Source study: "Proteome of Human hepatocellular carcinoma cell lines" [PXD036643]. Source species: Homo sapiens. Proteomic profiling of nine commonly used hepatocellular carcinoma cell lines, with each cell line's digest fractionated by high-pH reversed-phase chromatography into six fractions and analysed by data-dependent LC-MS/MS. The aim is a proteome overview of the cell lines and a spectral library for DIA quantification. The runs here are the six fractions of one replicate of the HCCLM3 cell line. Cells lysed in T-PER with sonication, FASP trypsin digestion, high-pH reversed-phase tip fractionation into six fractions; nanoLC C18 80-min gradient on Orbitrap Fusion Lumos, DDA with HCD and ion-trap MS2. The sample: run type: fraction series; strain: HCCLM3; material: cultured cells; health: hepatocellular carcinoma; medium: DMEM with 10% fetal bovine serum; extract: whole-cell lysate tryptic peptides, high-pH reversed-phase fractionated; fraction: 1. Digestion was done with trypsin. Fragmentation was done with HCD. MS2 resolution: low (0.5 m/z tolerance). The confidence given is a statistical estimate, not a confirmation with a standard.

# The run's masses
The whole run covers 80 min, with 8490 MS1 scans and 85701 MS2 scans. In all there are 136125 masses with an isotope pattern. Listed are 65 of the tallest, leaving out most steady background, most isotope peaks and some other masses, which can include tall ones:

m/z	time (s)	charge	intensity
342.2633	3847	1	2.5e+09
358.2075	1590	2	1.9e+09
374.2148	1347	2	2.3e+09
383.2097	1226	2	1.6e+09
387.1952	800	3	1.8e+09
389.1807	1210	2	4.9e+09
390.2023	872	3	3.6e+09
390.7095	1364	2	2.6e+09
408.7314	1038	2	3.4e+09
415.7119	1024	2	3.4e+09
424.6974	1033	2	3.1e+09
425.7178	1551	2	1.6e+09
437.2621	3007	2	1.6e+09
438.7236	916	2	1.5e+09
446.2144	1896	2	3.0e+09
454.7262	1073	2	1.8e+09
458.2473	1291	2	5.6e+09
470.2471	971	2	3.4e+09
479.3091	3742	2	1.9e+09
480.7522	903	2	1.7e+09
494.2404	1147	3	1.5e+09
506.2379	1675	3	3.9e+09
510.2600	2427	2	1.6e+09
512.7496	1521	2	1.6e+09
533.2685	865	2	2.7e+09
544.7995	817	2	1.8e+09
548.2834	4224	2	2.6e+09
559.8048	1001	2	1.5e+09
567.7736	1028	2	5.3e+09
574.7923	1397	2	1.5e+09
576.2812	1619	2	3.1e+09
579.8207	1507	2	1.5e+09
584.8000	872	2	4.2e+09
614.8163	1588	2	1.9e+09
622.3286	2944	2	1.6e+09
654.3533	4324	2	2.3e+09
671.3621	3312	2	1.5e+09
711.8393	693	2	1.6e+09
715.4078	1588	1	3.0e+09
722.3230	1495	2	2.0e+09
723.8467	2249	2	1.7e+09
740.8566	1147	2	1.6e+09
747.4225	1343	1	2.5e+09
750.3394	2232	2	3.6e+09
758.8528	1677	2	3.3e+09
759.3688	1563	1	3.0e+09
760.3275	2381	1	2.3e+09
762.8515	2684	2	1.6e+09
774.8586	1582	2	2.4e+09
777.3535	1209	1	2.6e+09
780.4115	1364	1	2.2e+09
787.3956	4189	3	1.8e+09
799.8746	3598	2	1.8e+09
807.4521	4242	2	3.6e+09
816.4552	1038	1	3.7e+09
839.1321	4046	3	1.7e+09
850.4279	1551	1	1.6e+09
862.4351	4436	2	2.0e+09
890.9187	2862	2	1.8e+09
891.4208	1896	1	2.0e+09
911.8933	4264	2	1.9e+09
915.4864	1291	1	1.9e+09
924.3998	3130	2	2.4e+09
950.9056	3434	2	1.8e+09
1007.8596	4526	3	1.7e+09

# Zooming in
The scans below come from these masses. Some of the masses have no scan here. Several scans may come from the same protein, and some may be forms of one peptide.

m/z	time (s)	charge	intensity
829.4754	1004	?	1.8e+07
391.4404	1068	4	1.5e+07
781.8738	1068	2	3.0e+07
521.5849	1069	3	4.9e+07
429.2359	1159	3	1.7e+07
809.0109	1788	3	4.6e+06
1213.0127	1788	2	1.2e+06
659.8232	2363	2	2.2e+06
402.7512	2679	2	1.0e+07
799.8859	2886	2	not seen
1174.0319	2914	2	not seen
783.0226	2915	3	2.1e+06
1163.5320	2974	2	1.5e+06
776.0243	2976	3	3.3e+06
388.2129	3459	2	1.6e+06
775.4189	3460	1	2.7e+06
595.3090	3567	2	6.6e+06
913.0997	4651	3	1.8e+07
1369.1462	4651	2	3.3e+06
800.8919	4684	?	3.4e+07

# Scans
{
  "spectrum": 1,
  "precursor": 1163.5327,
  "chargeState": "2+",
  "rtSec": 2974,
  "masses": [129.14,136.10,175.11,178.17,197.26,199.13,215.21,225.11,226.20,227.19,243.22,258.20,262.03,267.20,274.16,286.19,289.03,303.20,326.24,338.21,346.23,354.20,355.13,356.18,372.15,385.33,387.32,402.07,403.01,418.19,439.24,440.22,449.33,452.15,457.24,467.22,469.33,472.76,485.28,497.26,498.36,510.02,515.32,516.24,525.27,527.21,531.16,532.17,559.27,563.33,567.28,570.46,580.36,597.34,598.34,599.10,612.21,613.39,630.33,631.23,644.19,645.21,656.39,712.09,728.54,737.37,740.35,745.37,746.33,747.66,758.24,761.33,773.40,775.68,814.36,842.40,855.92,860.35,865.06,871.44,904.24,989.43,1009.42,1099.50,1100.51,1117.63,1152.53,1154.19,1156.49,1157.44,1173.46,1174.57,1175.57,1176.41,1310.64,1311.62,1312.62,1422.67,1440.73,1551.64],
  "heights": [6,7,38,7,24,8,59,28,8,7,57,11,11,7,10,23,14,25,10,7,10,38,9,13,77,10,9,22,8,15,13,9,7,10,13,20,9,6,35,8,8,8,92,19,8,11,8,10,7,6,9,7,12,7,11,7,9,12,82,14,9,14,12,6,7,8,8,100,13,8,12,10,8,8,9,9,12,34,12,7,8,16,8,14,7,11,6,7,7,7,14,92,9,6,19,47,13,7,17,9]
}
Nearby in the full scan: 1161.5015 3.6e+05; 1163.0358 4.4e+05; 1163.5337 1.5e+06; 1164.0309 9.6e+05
Annotated peaks: y1 +R = 175.11, y2 +Q = 303.20, y4 +LV = 515.32, y5 +D = 630.33, y6 +D = 745.37, y7 +N[Deamidated] = 860.35, y8 +E = 989.43, y9 +Q = 1117.63, y9(2+) = 559.27, y10 +G = 1174.57, y11 +H = 1311.62, y11(2+) = 656.39, y12 +E = 1440.73, y14(2+) +C[Carbamidomethyl]Q = 865.06, b2 +EI = 243.22, b3 +E = 372.15, b4 +L = 485.28, b5 +L = 598.34, b6 +C[Carbamidomethyl] = 758.24, b9 +QEH = 1152.53, y2-17 = 286.19, y4-18 = 497.26, y5-17 = 613.39, y7-18 = 842.40, y10-18 = 1156.49, y12-18 = 1422.67, y13-17 = 1551.64, b2-18 = 225.11, b3-18 = 354.20, b4-18 = 467.22, b5-18 = 580.36, b6-18 = 740.35, a2 = 215.21, a4 = 457.24, a5 = 570.46, y9-18 or y18(2+) = 1099.50, b3-18 isotope = 355.13, y4 isotope = 516.24, y5 isotope = 631.23, y6 isotope = 746.33, y10 isotope = 1175.57, y11 isotope = 1312.62
First choice: EIELLC[Carbamidomethyl]QEHGQEN[Deamidated]DDLVQR
Confidence: almost certain, 98%
Source protein: Microtubule-associated protein RP/EB family member 2 (MAPRE2, Q15555)

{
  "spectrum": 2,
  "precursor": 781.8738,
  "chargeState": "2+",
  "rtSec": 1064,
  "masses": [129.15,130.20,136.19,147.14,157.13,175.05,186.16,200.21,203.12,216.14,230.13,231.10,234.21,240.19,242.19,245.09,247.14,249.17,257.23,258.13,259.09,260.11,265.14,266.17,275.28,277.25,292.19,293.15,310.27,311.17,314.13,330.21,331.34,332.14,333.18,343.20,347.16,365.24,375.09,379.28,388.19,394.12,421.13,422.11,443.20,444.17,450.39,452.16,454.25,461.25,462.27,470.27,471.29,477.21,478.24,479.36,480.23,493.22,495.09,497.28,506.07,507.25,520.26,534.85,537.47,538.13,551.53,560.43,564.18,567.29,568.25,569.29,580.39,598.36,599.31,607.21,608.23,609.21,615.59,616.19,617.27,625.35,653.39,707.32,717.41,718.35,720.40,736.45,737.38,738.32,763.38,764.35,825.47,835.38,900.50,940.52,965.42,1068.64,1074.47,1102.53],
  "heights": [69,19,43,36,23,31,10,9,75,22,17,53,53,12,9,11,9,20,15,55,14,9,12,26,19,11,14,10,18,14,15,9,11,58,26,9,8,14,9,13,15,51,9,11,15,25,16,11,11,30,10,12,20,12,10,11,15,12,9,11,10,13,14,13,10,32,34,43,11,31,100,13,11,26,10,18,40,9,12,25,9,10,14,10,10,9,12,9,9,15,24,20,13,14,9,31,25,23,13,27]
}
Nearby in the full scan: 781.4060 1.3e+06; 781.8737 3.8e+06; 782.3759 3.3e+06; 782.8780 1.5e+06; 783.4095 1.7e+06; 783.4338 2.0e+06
Annotated peaks: y1 +K = 147.14, y2 +S = 234.21, y4 +QV = 461.25, y5 +H = 598.36, y7 +NL = 825.47, y8 +D = 940.52, y9 +K = 1068.64, y9(2+) = 534.85, b2 +SD = 203.12, b3 +E = 332.14, b4 +Y = 495.09, b6 +KD = 738.32, b8 +NL = 965.42, b9 +H = 1102.53, y1-18 = 129.15, y2-18 = 216.14, y5-18 = 580.39, b3-18 = 314.13, b4-18 = 477.21, b7-17 = 835.38, a2 = 175.05, imm Y = 136.19, y4 isotope = 462.27, y5 isotope = 599.31
First choice: SDEYKDNLHQVSK
Confidence: almost certain, 99%
Source protein: mRNA turnover protein 4 homolog (MRTO4, Q9UKD2)

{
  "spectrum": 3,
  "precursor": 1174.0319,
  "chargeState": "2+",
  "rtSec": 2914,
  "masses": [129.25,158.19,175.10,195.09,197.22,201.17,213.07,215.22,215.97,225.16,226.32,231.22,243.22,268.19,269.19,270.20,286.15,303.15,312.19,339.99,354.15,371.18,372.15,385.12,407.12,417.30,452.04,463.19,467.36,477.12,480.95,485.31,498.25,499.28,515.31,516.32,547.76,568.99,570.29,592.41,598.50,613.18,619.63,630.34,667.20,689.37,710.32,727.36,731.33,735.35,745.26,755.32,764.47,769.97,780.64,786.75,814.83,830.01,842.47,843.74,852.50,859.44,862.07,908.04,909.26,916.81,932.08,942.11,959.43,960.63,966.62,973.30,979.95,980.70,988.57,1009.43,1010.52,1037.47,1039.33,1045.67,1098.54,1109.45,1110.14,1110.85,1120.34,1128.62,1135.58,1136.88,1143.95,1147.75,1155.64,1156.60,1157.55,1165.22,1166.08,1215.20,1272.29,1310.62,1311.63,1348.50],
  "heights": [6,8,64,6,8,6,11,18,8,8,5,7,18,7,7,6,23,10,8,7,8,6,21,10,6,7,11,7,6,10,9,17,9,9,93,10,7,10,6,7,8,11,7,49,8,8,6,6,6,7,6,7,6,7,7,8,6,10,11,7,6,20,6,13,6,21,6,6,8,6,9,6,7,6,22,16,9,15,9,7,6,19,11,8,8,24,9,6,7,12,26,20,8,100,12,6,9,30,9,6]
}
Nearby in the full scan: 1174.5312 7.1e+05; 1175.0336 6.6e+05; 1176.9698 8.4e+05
Compared with scan 1, the neutral mass is about 21.00 Da heavier. Shared peaks include that scan's b2, b3, b4, b5, y1, y2, y4 and y5.
Annotated peaks: y1 +R = 175.10, y2 +Q = 303.15, y4 +LV = 515.31, y5 +D = 630.34, y7 +ND = 859.44, y11 = 1310.62, y12(2+) +E[Cation:Na] = 731.33, y15(2+) +LC[Carbamidomethyl]Q = 932.08, y18(2+) +IEL = 1109.45, b2 +EI = 243.22, b3 +E = 372.15, b4 +L = 485.31, b5 +L = 598.50, b8 +C[Carbamidomethyl]QE[Cation:Na] = 1037.47, y1-17 = 158.19, y2-17 = 286.15, y4-17 = 498.25, y6-18 = 727.36, y7-17 = 842.47, y9-18 = 1098.54, b2-18 = 225.16, b3-18 = 354.15, b4-18 = 467.36, a2 = 215.22, a5 = 570.29, a8 = 1009.43, y8 or y16(2+) = 988.57, precursor-18(2+) = 1165.22, y4 isotope = 516.32, y11 isotope = 1311.63
First choice: EIELLC[Carbamidomethyl]QEHGQENDDLVQR, carrying a sodium ion in place of a proton (+21.982 Da) at an undetermined site
Confidence: highly likely, 90%
Source protein: Microtubule-associated protein RP/EB family member 2 (MAPRE2, Q15555)

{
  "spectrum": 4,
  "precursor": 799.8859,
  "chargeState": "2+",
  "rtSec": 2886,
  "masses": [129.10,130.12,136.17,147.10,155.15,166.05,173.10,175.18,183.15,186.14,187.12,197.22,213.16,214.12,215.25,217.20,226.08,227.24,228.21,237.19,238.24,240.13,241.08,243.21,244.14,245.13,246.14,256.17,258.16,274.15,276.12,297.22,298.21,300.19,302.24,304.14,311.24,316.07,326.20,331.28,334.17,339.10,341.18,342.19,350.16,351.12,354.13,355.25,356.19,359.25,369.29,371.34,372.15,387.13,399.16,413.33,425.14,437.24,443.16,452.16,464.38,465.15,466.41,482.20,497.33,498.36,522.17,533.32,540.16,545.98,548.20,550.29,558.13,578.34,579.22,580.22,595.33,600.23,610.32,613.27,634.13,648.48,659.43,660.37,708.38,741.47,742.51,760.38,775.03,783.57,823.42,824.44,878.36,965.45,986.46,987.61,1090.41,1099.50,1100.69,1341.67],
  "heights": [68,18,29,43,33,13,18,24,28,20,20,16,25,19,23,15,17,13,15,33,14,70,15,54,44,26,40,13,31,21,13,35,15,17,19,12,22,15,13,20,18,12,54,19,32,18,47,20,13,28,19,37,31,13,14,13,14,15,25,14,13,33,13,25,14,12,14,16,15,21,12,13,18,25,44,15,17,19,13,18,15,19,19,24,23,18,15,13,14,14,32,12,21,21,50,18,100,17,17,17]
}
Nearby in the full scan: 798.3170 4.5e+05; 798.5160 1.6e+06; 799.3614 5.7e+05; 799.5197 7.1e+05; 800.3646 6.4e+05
Annotated peaks: y1 +K = 147.10, y2 +V = 246.14, y3 +L = 359.25, y5 +GY = 579.22, y6 +E = 708.38, y7 +D = 823.42, y8 +Y = 986.46, y9 +I = 1099.50, y9(2+) = 550.29, y12 +GGQ = 1341.67, b2 +EQ = 258.16, b6 = 613.27, y1-18 = 129.10, y3-18 = 341.18, b2-18 = 240.13, b4-18 = 354.13, b5-18 = 482.20, b6-18 = 595.33, imm Y = 136.17, y5 isotope = 580.22, y7 isotope = 824.44, y8 isotope = 987.61
First choice: EQGGQIYDEGYLVK
Confidence: almost certain, 99%
Source protein: Alanine--tRNA ligase, cytoplasmic (AARS1, P49588)

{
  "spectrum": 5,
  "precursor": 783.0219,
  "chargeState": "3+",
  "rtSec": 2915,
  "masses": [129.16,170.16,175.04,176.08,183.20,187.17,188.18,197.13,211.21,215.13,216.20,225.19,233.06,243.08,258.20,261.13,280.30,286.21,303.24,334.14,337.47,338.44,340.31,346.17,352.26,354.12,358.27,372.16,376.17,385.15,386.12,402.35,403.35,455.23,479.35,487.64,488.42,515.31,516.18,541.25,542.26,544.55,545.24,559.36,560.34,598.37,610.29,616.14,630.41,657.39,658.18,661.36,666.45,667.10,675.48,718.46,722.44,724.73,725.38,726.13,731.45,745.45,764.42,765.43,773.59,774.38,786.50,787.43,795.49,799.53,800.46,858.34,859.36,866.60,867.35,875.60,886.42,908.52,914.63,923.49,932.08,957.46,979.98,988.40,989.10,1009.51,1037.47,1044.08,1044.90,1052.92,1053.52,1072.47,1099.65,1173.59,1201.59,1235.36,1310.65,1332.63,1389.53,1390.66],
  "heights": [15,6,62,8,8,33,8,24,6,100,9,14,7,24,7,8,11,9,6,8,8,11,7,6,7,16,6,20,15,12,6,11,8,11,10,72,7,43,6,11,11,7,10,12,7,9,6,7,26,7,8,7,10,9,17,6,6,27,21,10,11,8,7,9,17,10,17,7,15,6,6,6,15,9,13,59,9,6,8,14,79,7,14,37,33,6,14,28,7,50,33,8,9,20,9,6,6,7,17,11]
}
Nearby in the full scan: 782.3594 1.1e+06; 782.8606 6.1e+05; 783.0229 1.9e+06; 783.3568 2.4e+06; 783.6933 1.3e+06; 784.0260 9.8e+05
The same neutral mass as scan 3, in a different charge state and at about the same time. Shared peaks include scan 3's y1, y2, y4, y5, y7, y11, y12(2+) and y15(2+).
Annotated peaks: y1 +R = 175.04, y2 +Q = 303.24, y3 +V = 402.35, y4 +L = 515.31, y4(2+) = 258.20, y5 +D = 630.41, y6 +D = 745.45, y7 +N = 859.36, y8 +E = 988.40, y10 +GQ = 1173.59, y11 +H = 1310.65, y12(2+) +E[Cation:Na] = 731.45, y13(2+) +Q = 795.49, y14(2+) +C[Carbamidomethyl] = 875.60, y15(2+) +L = 932.08, y17(2+) +EL = 1052.92, b2 +EI = 243.08, b3 +E = 372.16, b5 +LL = 598.37, b7 +C[Carbamidomethyl]Q = 886.42, b8 +E[Cation:Na] = 1037.47, y3-17 = 385.15, y12-18(2+) = 722.44, y13-18(2+) = 786.50, y17-18(2+) = 1044.08, b2-18 = 225.19, b3-18 = 354.12, a2 = 215.13, y4 isotope = 516.18
First choice: EIELLC[Carbamidomethyl]QEHGQENDDLVQR plus a sodium ion in place of a proton (+21.982 Da), site not determined
Confidence: highly likely, 90%
Source protein: Microtubule-associated protein RP/EB family member 2 (MAPRE2, Q15555)

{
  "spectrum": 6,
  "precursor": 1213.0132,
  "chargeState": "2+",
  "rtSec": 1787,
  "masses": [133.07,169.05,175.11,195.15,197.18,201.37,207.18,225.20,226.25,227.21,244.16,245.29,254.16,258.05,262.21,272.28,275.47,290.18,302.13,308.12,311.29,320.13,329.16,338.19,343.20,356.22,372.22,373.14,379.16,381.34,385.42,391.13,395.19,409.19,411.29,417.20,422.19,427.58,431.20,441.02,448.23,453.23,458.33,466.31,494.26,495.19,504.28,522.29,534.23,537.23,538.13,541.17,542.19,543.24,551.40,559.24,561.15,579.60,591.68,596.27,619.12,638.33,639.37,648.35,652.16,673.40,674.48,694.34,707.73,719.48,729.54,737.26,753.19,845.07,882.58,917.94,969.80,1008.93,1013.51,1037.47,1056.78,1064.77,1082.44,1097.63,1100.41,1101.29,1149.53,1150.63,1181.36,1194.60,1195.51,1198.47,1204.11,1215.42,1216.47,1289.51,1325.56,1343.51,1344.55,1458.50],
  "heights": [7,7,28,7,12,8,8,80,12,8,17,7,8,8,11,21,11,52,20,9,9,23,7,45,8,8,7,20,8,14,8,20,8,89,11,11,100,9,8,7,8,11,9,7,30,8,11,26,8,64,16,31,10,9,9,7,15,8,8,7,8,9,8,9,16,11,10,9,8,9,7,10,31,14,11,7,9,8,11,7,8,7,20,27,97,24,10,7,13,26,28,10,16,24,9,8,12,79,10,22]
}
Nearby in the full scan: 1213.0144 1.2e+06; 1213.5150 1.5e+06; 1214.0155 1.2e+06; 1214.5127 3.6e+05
Annotated peaks: y1 +R = 175.11, y2 +S = 262.21, y3 +C[Carbamidomethyl] = 422.19, y4 +D = 537.23, y5 +D = 652.16, y6 +T = 753.19, y9 +SME = 1100.41, y10 +D = 1215.42, y11 +K = 1343.51, y12 +D = 1458.50, y14(2+) +TE = 845.07, y18(2+) = 1008.93, b2 +HS = 225.20, b3 +L = 338.19, b4 +A = 409.19, b5 +L = 522.29, b8 +GSA = 737.26, b13 = 1325.56, y2-18 = 244.16, b2-18 = 207.18, b3-18 = 320.13, b4-18 = 391.13, b5-18 = 504.28, b7-18 = 648.35, a2 = 197.18, a5 = 494.26, a6 = 551.40, a7 = 638.33, precursor-18(2+) = 1204.11, y4 isotope = 538.13, y9 isotope = 1101.29, y10 isotope = 1216.47, y11 isotope = 1344.55
First choice: HSLALGSATEDKDSMETDDC[Carbamidomethyl]SR
Confidence: almost certain, 99%
Source protein: Nucleoporin NUP188 (NUP188, Q5SRE5)

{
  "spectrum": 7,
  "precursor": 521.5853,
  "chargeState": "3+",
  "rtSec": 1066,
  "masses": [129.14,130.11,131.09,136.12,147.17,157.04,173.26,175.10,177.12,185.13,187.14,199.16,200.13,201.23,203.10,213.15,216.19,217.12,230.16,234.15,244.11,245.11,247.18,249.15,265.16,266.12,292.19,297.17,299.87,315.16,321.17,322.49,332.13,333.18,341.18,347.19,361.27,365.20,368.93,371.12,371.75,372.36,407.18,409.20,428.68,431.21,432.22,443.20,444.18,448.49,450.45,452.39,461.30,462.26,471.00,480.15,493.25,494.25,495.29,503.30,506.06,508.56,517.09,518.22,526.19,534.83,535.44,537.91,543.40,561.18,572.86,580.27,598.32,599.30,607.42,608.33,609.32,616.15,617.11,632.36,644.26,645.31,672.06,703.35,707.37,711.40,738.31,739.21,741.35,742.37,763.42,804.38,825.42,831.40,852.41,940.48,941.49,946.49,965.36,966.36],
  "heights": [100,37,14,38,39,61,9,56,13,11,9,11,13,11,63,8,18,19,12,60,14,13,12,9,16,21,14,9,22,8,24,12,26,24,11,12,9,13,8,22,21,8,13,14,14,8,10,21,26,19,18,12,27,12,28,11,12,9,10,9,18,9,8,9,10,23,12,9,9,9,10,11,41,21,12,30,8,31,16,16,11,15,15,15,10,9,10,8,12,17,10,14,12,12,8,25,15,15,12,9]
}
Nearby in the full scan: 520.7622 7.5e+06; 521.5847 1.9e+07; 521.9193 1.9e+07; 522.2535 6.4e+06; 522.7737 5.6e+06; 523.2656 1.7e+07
The same neutral mass as scan 2, at another charge and at about the same time. Recurring here: scan 2's b8, y1, y2, y4, y5, y7, y8 and y9(2+).
Annotated peaks: y1 +K = 147.17, y2 +S = 234.15, y3 +V = 333.18, y4 +Q = 461.30, y5 +H = 598.32, y6 +L = 711.40, y7 +N = 825.42, y8 +D = 940.48, y8(2+) = 471.00, y9(2+) +K = 534.83, b2 +SD = 203.10, b3 +E = 332.13, b6 +YKD = 738.31, b7 +N = 852.41, b8 +L = 965.36, y1-18 = 129.14, y2-18 = 216.19, y2-17 = 217.12, a2 = 175.10, b10(2+) or y10(2+) = 616.15, imm Y = 136.12, y5 isotope = 599.30, y8 isotope = 941.49, b8 isotope = 966.36
First choice: SDEYKDNLHQVSK
Confidence: almost certain, 99%
Source protein: mRNA turnover protein 4 homolog (MRTO4, Q9UKD2)

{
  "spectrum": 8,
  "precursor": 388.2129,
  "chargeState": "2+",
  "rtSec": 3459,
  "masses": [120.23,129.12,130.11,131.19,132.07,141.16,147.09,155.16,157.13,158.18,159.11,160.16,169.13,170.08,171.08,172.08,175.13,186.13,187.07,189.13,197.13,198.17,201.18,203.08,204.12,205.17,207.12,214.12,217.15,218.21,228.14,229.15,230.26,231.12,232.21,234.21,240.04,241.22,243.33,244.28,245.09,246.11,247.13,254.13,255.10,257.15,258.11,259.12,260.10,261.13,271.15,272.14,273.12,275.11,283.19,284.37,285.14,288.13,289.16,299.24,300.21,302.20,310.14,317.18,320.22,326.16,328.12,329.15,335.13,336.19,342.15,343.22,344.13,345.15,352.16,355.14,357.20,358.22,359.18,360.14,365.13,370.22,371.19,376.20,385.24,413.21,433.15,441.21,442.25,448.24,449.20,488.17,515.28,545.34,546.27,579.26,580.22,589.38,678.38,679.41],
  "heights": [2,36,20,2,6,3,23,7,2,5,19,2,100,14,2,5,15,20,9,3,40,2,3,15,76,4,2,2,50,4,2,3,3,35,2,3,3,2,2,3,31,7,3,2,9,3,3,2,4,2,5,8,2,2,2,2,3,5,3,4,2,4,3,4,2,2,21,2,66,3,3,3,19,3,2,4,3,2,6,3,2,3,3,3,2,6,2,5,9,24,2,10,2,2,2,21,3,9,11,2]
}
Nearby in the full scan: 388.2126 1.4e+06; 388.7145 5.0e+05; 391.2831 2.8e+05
Annotated peaks: y1 +K = 147.09, y2 +G = 204.12, y3 +M = 335.13, y4 +L = 448.24, y5 +M = 579.26, y6 +V = 678.38, b2 +PV = 197.13, b3 +M = 328.12, b4 +L = 441.21, y1-18 = 129.12, y2-18 = 186.13, y3-18 = 317.18, b3-18 = 310.14, a2 = 169.13, y4 isotope = 449.20, y5 isotope = 580.22, y6 isotope = 679.41
First choice: PVMLMGK
Confidence: almost certain, 99%
Source protein: Adenosine 3'-phospho 5'-phosphosulfate transporter 1 (SLC35B2, Q8TB61)

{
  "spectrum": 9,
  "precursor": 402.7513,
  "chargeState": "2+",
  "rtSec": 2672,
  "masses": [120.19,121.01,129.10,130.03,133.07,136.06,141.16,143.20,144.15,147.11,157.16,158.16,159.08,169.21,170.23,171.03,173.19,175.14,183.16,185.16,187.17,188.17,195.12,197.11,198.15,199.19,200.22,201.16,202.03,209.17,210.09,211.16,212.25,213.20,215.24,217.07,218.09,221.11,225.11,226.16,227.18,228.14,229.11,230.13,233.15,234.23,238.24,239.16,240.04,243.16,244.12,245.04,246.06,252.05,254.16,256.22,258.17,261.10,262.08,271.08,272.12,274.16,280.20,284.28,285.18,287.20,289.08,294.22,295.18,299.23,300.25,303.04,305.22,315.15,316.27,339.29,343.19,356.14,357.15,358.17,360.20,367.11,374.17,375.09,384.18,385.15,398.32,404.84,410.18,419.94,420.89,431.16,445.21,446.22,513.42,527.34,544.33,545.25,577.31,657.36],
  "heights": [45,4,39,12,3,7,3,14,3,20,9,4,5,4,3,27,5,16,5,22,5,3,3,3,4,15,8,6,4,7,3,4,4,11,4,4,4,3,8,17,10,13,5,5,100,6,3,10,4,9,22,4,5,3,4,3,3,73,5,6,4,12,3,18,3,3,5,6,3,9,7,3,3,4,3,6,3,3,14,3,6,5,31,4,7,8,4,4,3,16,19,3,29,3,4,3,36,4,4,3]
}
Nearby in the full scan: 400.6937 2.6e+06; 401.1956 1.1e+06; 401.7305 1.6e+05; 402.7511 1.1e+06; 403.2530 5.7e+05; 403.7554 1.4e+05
Annotated peaks: y1 +K = 147.11, y2 +N = 261.10, y3 +L = 374.17, b2 +GI = 171.03, b3 +L = 284.28, b4 +F = 431.16, b5 +L = 544.33, y1-18 = 129.10, y2-18 = 243.16, y2-17 = 244.12, y3-17 = 357.15, a2 = 143.20, a3 = 256.22, imm F = 120.19, y3-17 isotope = 358.17, y3 isotope = 375.09, b5 isotope = 545.25
First choice: GILFLNK
Confidence: about even, 60%
Close rivals: none of these, about even, 40%

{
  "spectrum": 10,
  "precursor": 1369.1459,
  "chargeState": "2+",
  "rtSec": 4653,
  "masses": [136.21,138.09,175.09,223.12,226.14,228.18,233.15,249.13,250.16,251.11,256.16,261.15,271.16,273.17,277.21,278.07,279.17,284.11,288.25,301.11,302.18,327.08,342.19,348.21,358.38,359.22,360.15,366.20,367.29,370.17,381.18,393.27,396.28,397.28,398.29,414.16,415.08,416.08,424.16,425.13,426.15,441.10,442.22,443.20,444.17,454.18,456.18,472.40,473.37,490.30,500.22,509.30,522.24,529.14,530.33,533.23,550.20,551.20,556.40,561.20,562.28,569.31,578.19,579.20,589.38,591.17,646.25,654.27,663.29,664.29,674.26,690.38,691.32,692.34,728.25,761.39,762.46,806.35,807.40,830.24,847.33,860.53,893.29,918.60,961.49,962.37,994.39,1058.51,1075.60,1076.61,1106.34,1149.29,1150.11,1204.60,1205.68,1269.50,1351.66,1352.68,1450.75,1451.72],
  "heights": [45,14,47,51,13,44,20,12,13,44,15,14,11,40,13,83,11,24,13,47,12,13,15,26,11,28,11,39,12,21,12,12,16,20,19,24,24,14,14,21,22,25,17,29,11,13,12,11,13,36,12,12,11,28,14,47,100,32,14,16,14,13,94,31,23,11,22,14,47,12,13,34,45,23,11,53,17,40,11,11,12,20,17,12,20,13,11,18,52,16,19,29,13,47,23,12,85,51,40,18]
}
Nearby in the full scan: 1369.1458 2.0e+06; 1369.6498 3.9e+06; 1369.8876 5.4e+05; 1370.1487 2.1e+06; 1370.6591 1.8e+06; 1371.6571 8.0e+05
Annotated peaks: y1 +R = 175.09, y2 +L = 288.25, y3 +A = 359.22, y4 +M = 490.30, y5 +V = 589.38, y6 +T = 690.38, y7 +A = 761.39, y8 +V = 860.53, y9 +T = 961.49, y10 +N = 1075.60, y11 +E = 1204.60, y12 +F = 1351.66, y13 +V = 1450.75, y21(2+) = 1149.29, b2 +YN = 278.07, b3 +Y = 441.10, b4 +H = 578.19, b5 +L = 691.32, b6 +D = 806.35, b7 +S = 893.29, y2-17 = 271.16, y3-17 = 342.19, y10-17 = 1058.51, b2-17 = 261.15, b3-17 = 424.16, b4-17 = 561.20, b5-17 = 674.26, b10-18 = 1106.34, b11-18 = 1269.50, a2 = 250.16, a4 = 550.20, a5 = 663.29, b4 isotope = 579.20, b5 isotope = 692.34, y7 isotope = 762.46, y10 isotope = 1076.61, y11 isotope = 1205.68, y12 isotope = 1352.68, y13 isotope = 1451.72
First choice: YNYHLDSSGSYVFENTVATVMALR
Confidence: almost certain, 99%
Source protein: Alanine--tRNA ligase, cytoplasmic (AARS1, P49588)

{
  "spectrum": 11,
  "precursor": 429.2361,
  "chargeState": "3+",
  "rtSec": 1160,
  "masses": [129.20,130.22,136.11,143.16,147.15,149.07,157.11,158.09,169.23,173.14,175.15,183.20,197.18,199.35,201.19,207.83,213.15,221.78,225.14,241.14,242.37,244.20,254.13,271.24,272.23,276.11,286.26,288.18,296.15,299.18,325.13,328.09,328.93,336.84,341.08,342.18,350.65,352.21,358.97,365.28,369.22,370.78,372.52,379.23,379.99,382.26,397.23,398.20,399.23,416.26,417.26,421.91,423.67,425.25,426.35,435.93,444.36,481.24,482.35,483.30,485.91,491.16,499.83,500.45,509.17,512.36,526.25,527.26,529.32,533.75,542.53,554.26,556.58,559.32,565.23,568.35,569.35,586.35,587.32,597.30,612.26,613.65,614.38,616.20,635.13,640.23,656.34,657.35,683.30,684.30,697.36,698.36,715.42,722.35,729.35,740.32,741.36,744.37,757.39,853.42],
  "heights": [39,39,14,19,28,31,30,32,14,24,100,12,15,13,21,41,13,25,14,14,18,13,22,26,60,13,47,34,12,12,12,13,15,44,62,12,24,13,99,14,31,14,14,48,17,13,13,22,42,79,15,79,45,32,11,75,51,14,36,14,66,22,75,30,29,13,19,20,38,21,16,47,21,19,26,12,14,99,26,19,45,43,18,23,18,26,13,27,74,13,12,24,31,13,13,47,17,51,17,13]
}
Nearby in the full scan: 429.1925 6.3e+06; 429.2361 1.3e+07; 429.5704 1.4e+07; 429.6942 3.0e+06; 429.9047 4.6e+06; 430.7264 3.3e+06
Annotated peaks: y1 +R = 175.15, y2 +L = 288.18, y3 +Q = 416.26, y4 +L = 529.32, y5 +G = 586.35, y6 +E = 715.42, y9(2+) +REE = 565.23, b3(2+) +RRE = 221.78, b4(2+) +E = 286.26, b5(2+) +E = 350.65, b6 +G = 757.39, b6(2+) = 379.23, b7(2+) +L = 435.93, b8(2+) +Q = 499.83, a1 = 129.20, y1-18 or b2(2+) = 157.11, b9(2+) or y9-18(2+) = 556.58, y3 isotope = 417.26, y5 isotope = 587.32
First choice: RREEEGLQLR
Confidence: about even, 50%
Close rivals: RREEEGIQLR, about even, 50%
Source protein: Importin subunit alpha-5 (KPNA1, P52294) (or a close relative)

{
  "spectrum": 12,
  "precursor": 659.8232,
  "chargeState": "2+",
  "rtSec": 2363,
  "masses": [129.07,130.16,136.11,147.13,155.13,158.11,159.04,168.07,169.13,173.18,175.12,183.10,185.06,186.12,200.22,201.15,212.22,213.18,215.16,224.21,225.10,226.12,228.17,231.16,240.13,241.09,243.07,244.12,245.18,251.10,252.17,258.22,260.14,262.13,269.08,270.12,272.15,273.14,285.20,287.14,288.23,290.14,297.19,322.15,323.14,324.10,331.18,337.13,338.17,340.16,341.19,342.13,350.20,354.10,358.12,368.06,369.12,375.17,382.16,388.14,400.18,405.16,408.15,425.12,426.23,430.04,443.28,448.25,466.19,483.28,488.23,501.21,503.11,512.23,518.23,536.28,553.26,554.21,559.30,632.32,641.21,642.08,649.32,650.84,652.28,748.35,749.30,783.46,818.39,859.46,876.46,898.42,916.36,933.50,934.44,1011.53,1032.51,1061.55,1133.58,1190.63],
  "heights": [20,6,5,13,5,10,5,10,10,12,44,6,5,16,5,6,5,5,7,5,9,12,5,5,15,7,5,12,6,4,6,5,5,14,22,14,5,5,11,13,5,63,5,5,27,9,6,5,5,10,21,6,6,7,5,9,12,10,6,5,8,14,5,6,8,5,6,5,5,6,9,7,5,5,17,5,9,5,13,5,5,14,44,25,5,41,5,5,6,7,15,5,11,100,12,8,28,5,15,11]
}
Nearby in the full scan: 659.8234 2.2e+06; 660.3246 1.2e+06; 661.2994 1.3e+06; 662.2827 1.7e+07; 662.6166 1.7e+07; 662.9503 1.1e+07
Annotated peaks: y1 +R = 175.12, y2 +D = 290.14, y3 +D = 405.16, y4 +L = 518.23, y5 +M = 649.32, y6 +V = 748.35, y6(2+) = 375.17, y7 +Q = 876.46, y8 +G = 933.50, y9 +V = 1032.51, y10 +T = 1133.58, y11 +G = 1190.63, b2 +QG = 186.12, b3 +T = 287.14, b5 +VG = 443.28, y2-18 = 272.15, y2-17 = 273.14, y3-17 = 388.14, y4-17 = 501.21, y5-17 = 632.32, y7-17 = 859.46, b2-18 = 168.07, b2-17 = 169.13, b3-18 = 269.08, b4-17 = 369.12, b5-18 = 425.12, b5-17 = 426.23, b6-18 = 553.26, b7-18 = 652.28, b8-18 = 783.46, b10-18 = 1011.53, a4 = 358.12, a2 or y1-17 = 158.11, precursor-18(2+) = 650.84, y6 isotope = 749.30, y8 isotope = 934.44
First choice: QGTVGQVMLDDR
Confidence: almost certain, 99%
Source protein: Nucleoporin NUP188 (NUP188, Q5SRE5)

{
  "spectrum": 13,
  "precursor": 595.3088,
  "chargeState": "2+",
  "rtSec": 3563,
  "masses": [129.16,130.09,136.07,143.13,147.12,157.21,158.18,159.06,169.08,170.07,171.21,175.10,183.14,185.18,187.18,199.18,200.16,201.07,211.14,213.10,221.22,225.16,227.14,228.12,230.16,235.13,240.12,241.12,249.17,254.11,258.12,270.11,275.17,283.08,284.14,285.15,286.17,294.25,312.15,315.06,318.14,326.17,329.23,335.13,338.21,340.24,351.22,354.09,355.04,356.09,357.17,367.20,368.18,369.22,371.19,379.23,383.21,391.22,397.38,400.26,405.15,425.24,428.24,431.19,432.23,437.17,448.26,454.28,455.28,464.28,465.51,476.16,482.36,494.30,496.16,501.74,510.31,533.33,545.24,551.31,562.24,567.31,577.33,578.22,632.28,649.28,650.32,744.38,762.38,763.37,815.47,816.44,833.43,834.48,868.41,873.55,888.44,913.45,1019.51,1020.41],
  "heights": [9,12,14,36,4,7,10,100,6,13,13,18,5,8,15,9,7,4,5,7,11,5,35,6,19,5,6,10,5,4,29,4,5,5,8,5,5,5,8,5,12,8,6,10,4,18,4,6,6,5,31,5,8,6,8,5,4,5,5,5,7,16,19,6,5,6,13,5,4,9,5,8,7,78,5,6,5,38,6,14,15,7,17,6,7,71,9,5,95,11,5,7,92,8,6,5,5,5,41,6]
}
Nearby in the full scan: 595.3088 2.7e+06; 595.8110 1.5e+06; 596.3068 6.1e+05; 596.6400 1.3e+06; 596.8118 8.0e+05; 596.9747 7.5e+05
Annotated peaks: y1 +R = 175.10, y2 +C[Carbamidomethyl] = 335.13, y3 +L = 448.26, y4 +N = 562.24, y5 +S = 649.28, y6 +L = 762.38, y7 +A = 833.43, y8 +W = 1019.51, b3 +AVW = 357.17, b4 +A = 428.24, y1-17 = 158.18, y2-17 = 318.14, y3-17 = 431.19, y4-17 = 545.24, y5-17 = 632.28, y6-18 = 744.38, y7-18 = 815.47, y7-17 = 816.44, a2 = 143.13, a3 = 329.23, a4 = 400.26, imm W = 159.06, y5 isotope = 650.32, y6 isotope = 763.37, y7 isotope = 834.48, y8 isotope = 1020.41
First choice: AVWALSNLC[Carbamidomethyl]R
Confidence: almost certain, 99%
Source protein: Importin subunit alpha-5 (KPNA1, P52294) (or a close relative)

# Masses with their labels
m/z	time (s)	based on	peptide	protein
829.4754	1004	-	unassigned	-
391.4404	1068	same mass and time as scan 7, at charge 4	SDEYKDNLHQVSK	MRTO4
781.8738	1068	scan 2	SDEYKDNLHQVSK	MRTO4
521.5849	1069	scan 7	SDEYKDNLHQVSK	MRTO4
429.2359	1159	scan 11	RREEEGLQLR (I or L uncertain)	KPNA1 (or a close relative)
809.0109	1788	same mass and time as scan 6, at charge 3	HSLALGSATEDKDSMETDDC[Carbamidomethyl]SR	NUP188
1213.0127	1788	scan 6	HSLALGSATEDKDSMETDDC[Carbamidomethyl]SR	NUP188
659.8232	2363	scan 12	QGTVGQVMLDDR	NUP188
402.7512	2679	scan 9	GILFLNK (uncertain)	-
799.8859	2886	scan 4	EQGGQIYDEGYLVK	AARS1
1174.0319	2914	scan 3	EIELLC[Carbamidomethyl]QEHGQENDDLVQR + a sodium ion in place of a proton (+21.982 Da) (site open)	MAPRE2
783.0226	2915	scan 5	EIELLC[Carbamidomethyl]QEHGQENDDLVQR with a sodium ion in place of a proton (+21.982 Da); the site is not settled	MAPRE2
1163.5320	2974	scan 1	EIELLC[Carbamidomethyl]QEHGQEN[Deamidated]DDLVQR	MAPRE2
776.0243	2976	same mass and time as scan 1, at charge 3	EIELLC[Carbamidomethyl]QEHGQEN[Deamidated]DDLVQR	MAPRE2
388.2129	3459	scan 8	PVMLMGK	SLC35B2
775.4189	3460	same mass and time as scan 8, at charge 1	PVMLMGK	SLC35B2
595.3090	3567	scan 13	AVWALSNLC[Carbamidomethyl]R	KPNA1 (or a close relative)
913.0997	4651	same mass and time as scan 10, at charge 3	YNYHLDSSGSYVFENTVATVMALR	AARS1
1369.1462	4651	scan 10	YNYHLDSSGSYVFENTVATVMALR	AARS1
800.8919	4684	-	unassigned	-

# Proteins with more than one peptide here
- Scans 4 and 10: 2 peptides of Alanine--tRNA ligase, cytoplasmic (AARS1, P49588). These scans cover residues 487-510 and 537-550 of its 968 residues.
- Scans 6 and 12: 2 peptides of Nucleoporin NUP188 (NUP188, Q5SRE5). These scans cover residues 515-526 and 1251-1272 of its 1749 residues.
- Scans 11 and 13: 2 peptides of Importin subunit alpha-5 (KPNA1, P52294). These scans cover residues 27-36 and 232-241 of its 538 residues. Each could also come from a close relative.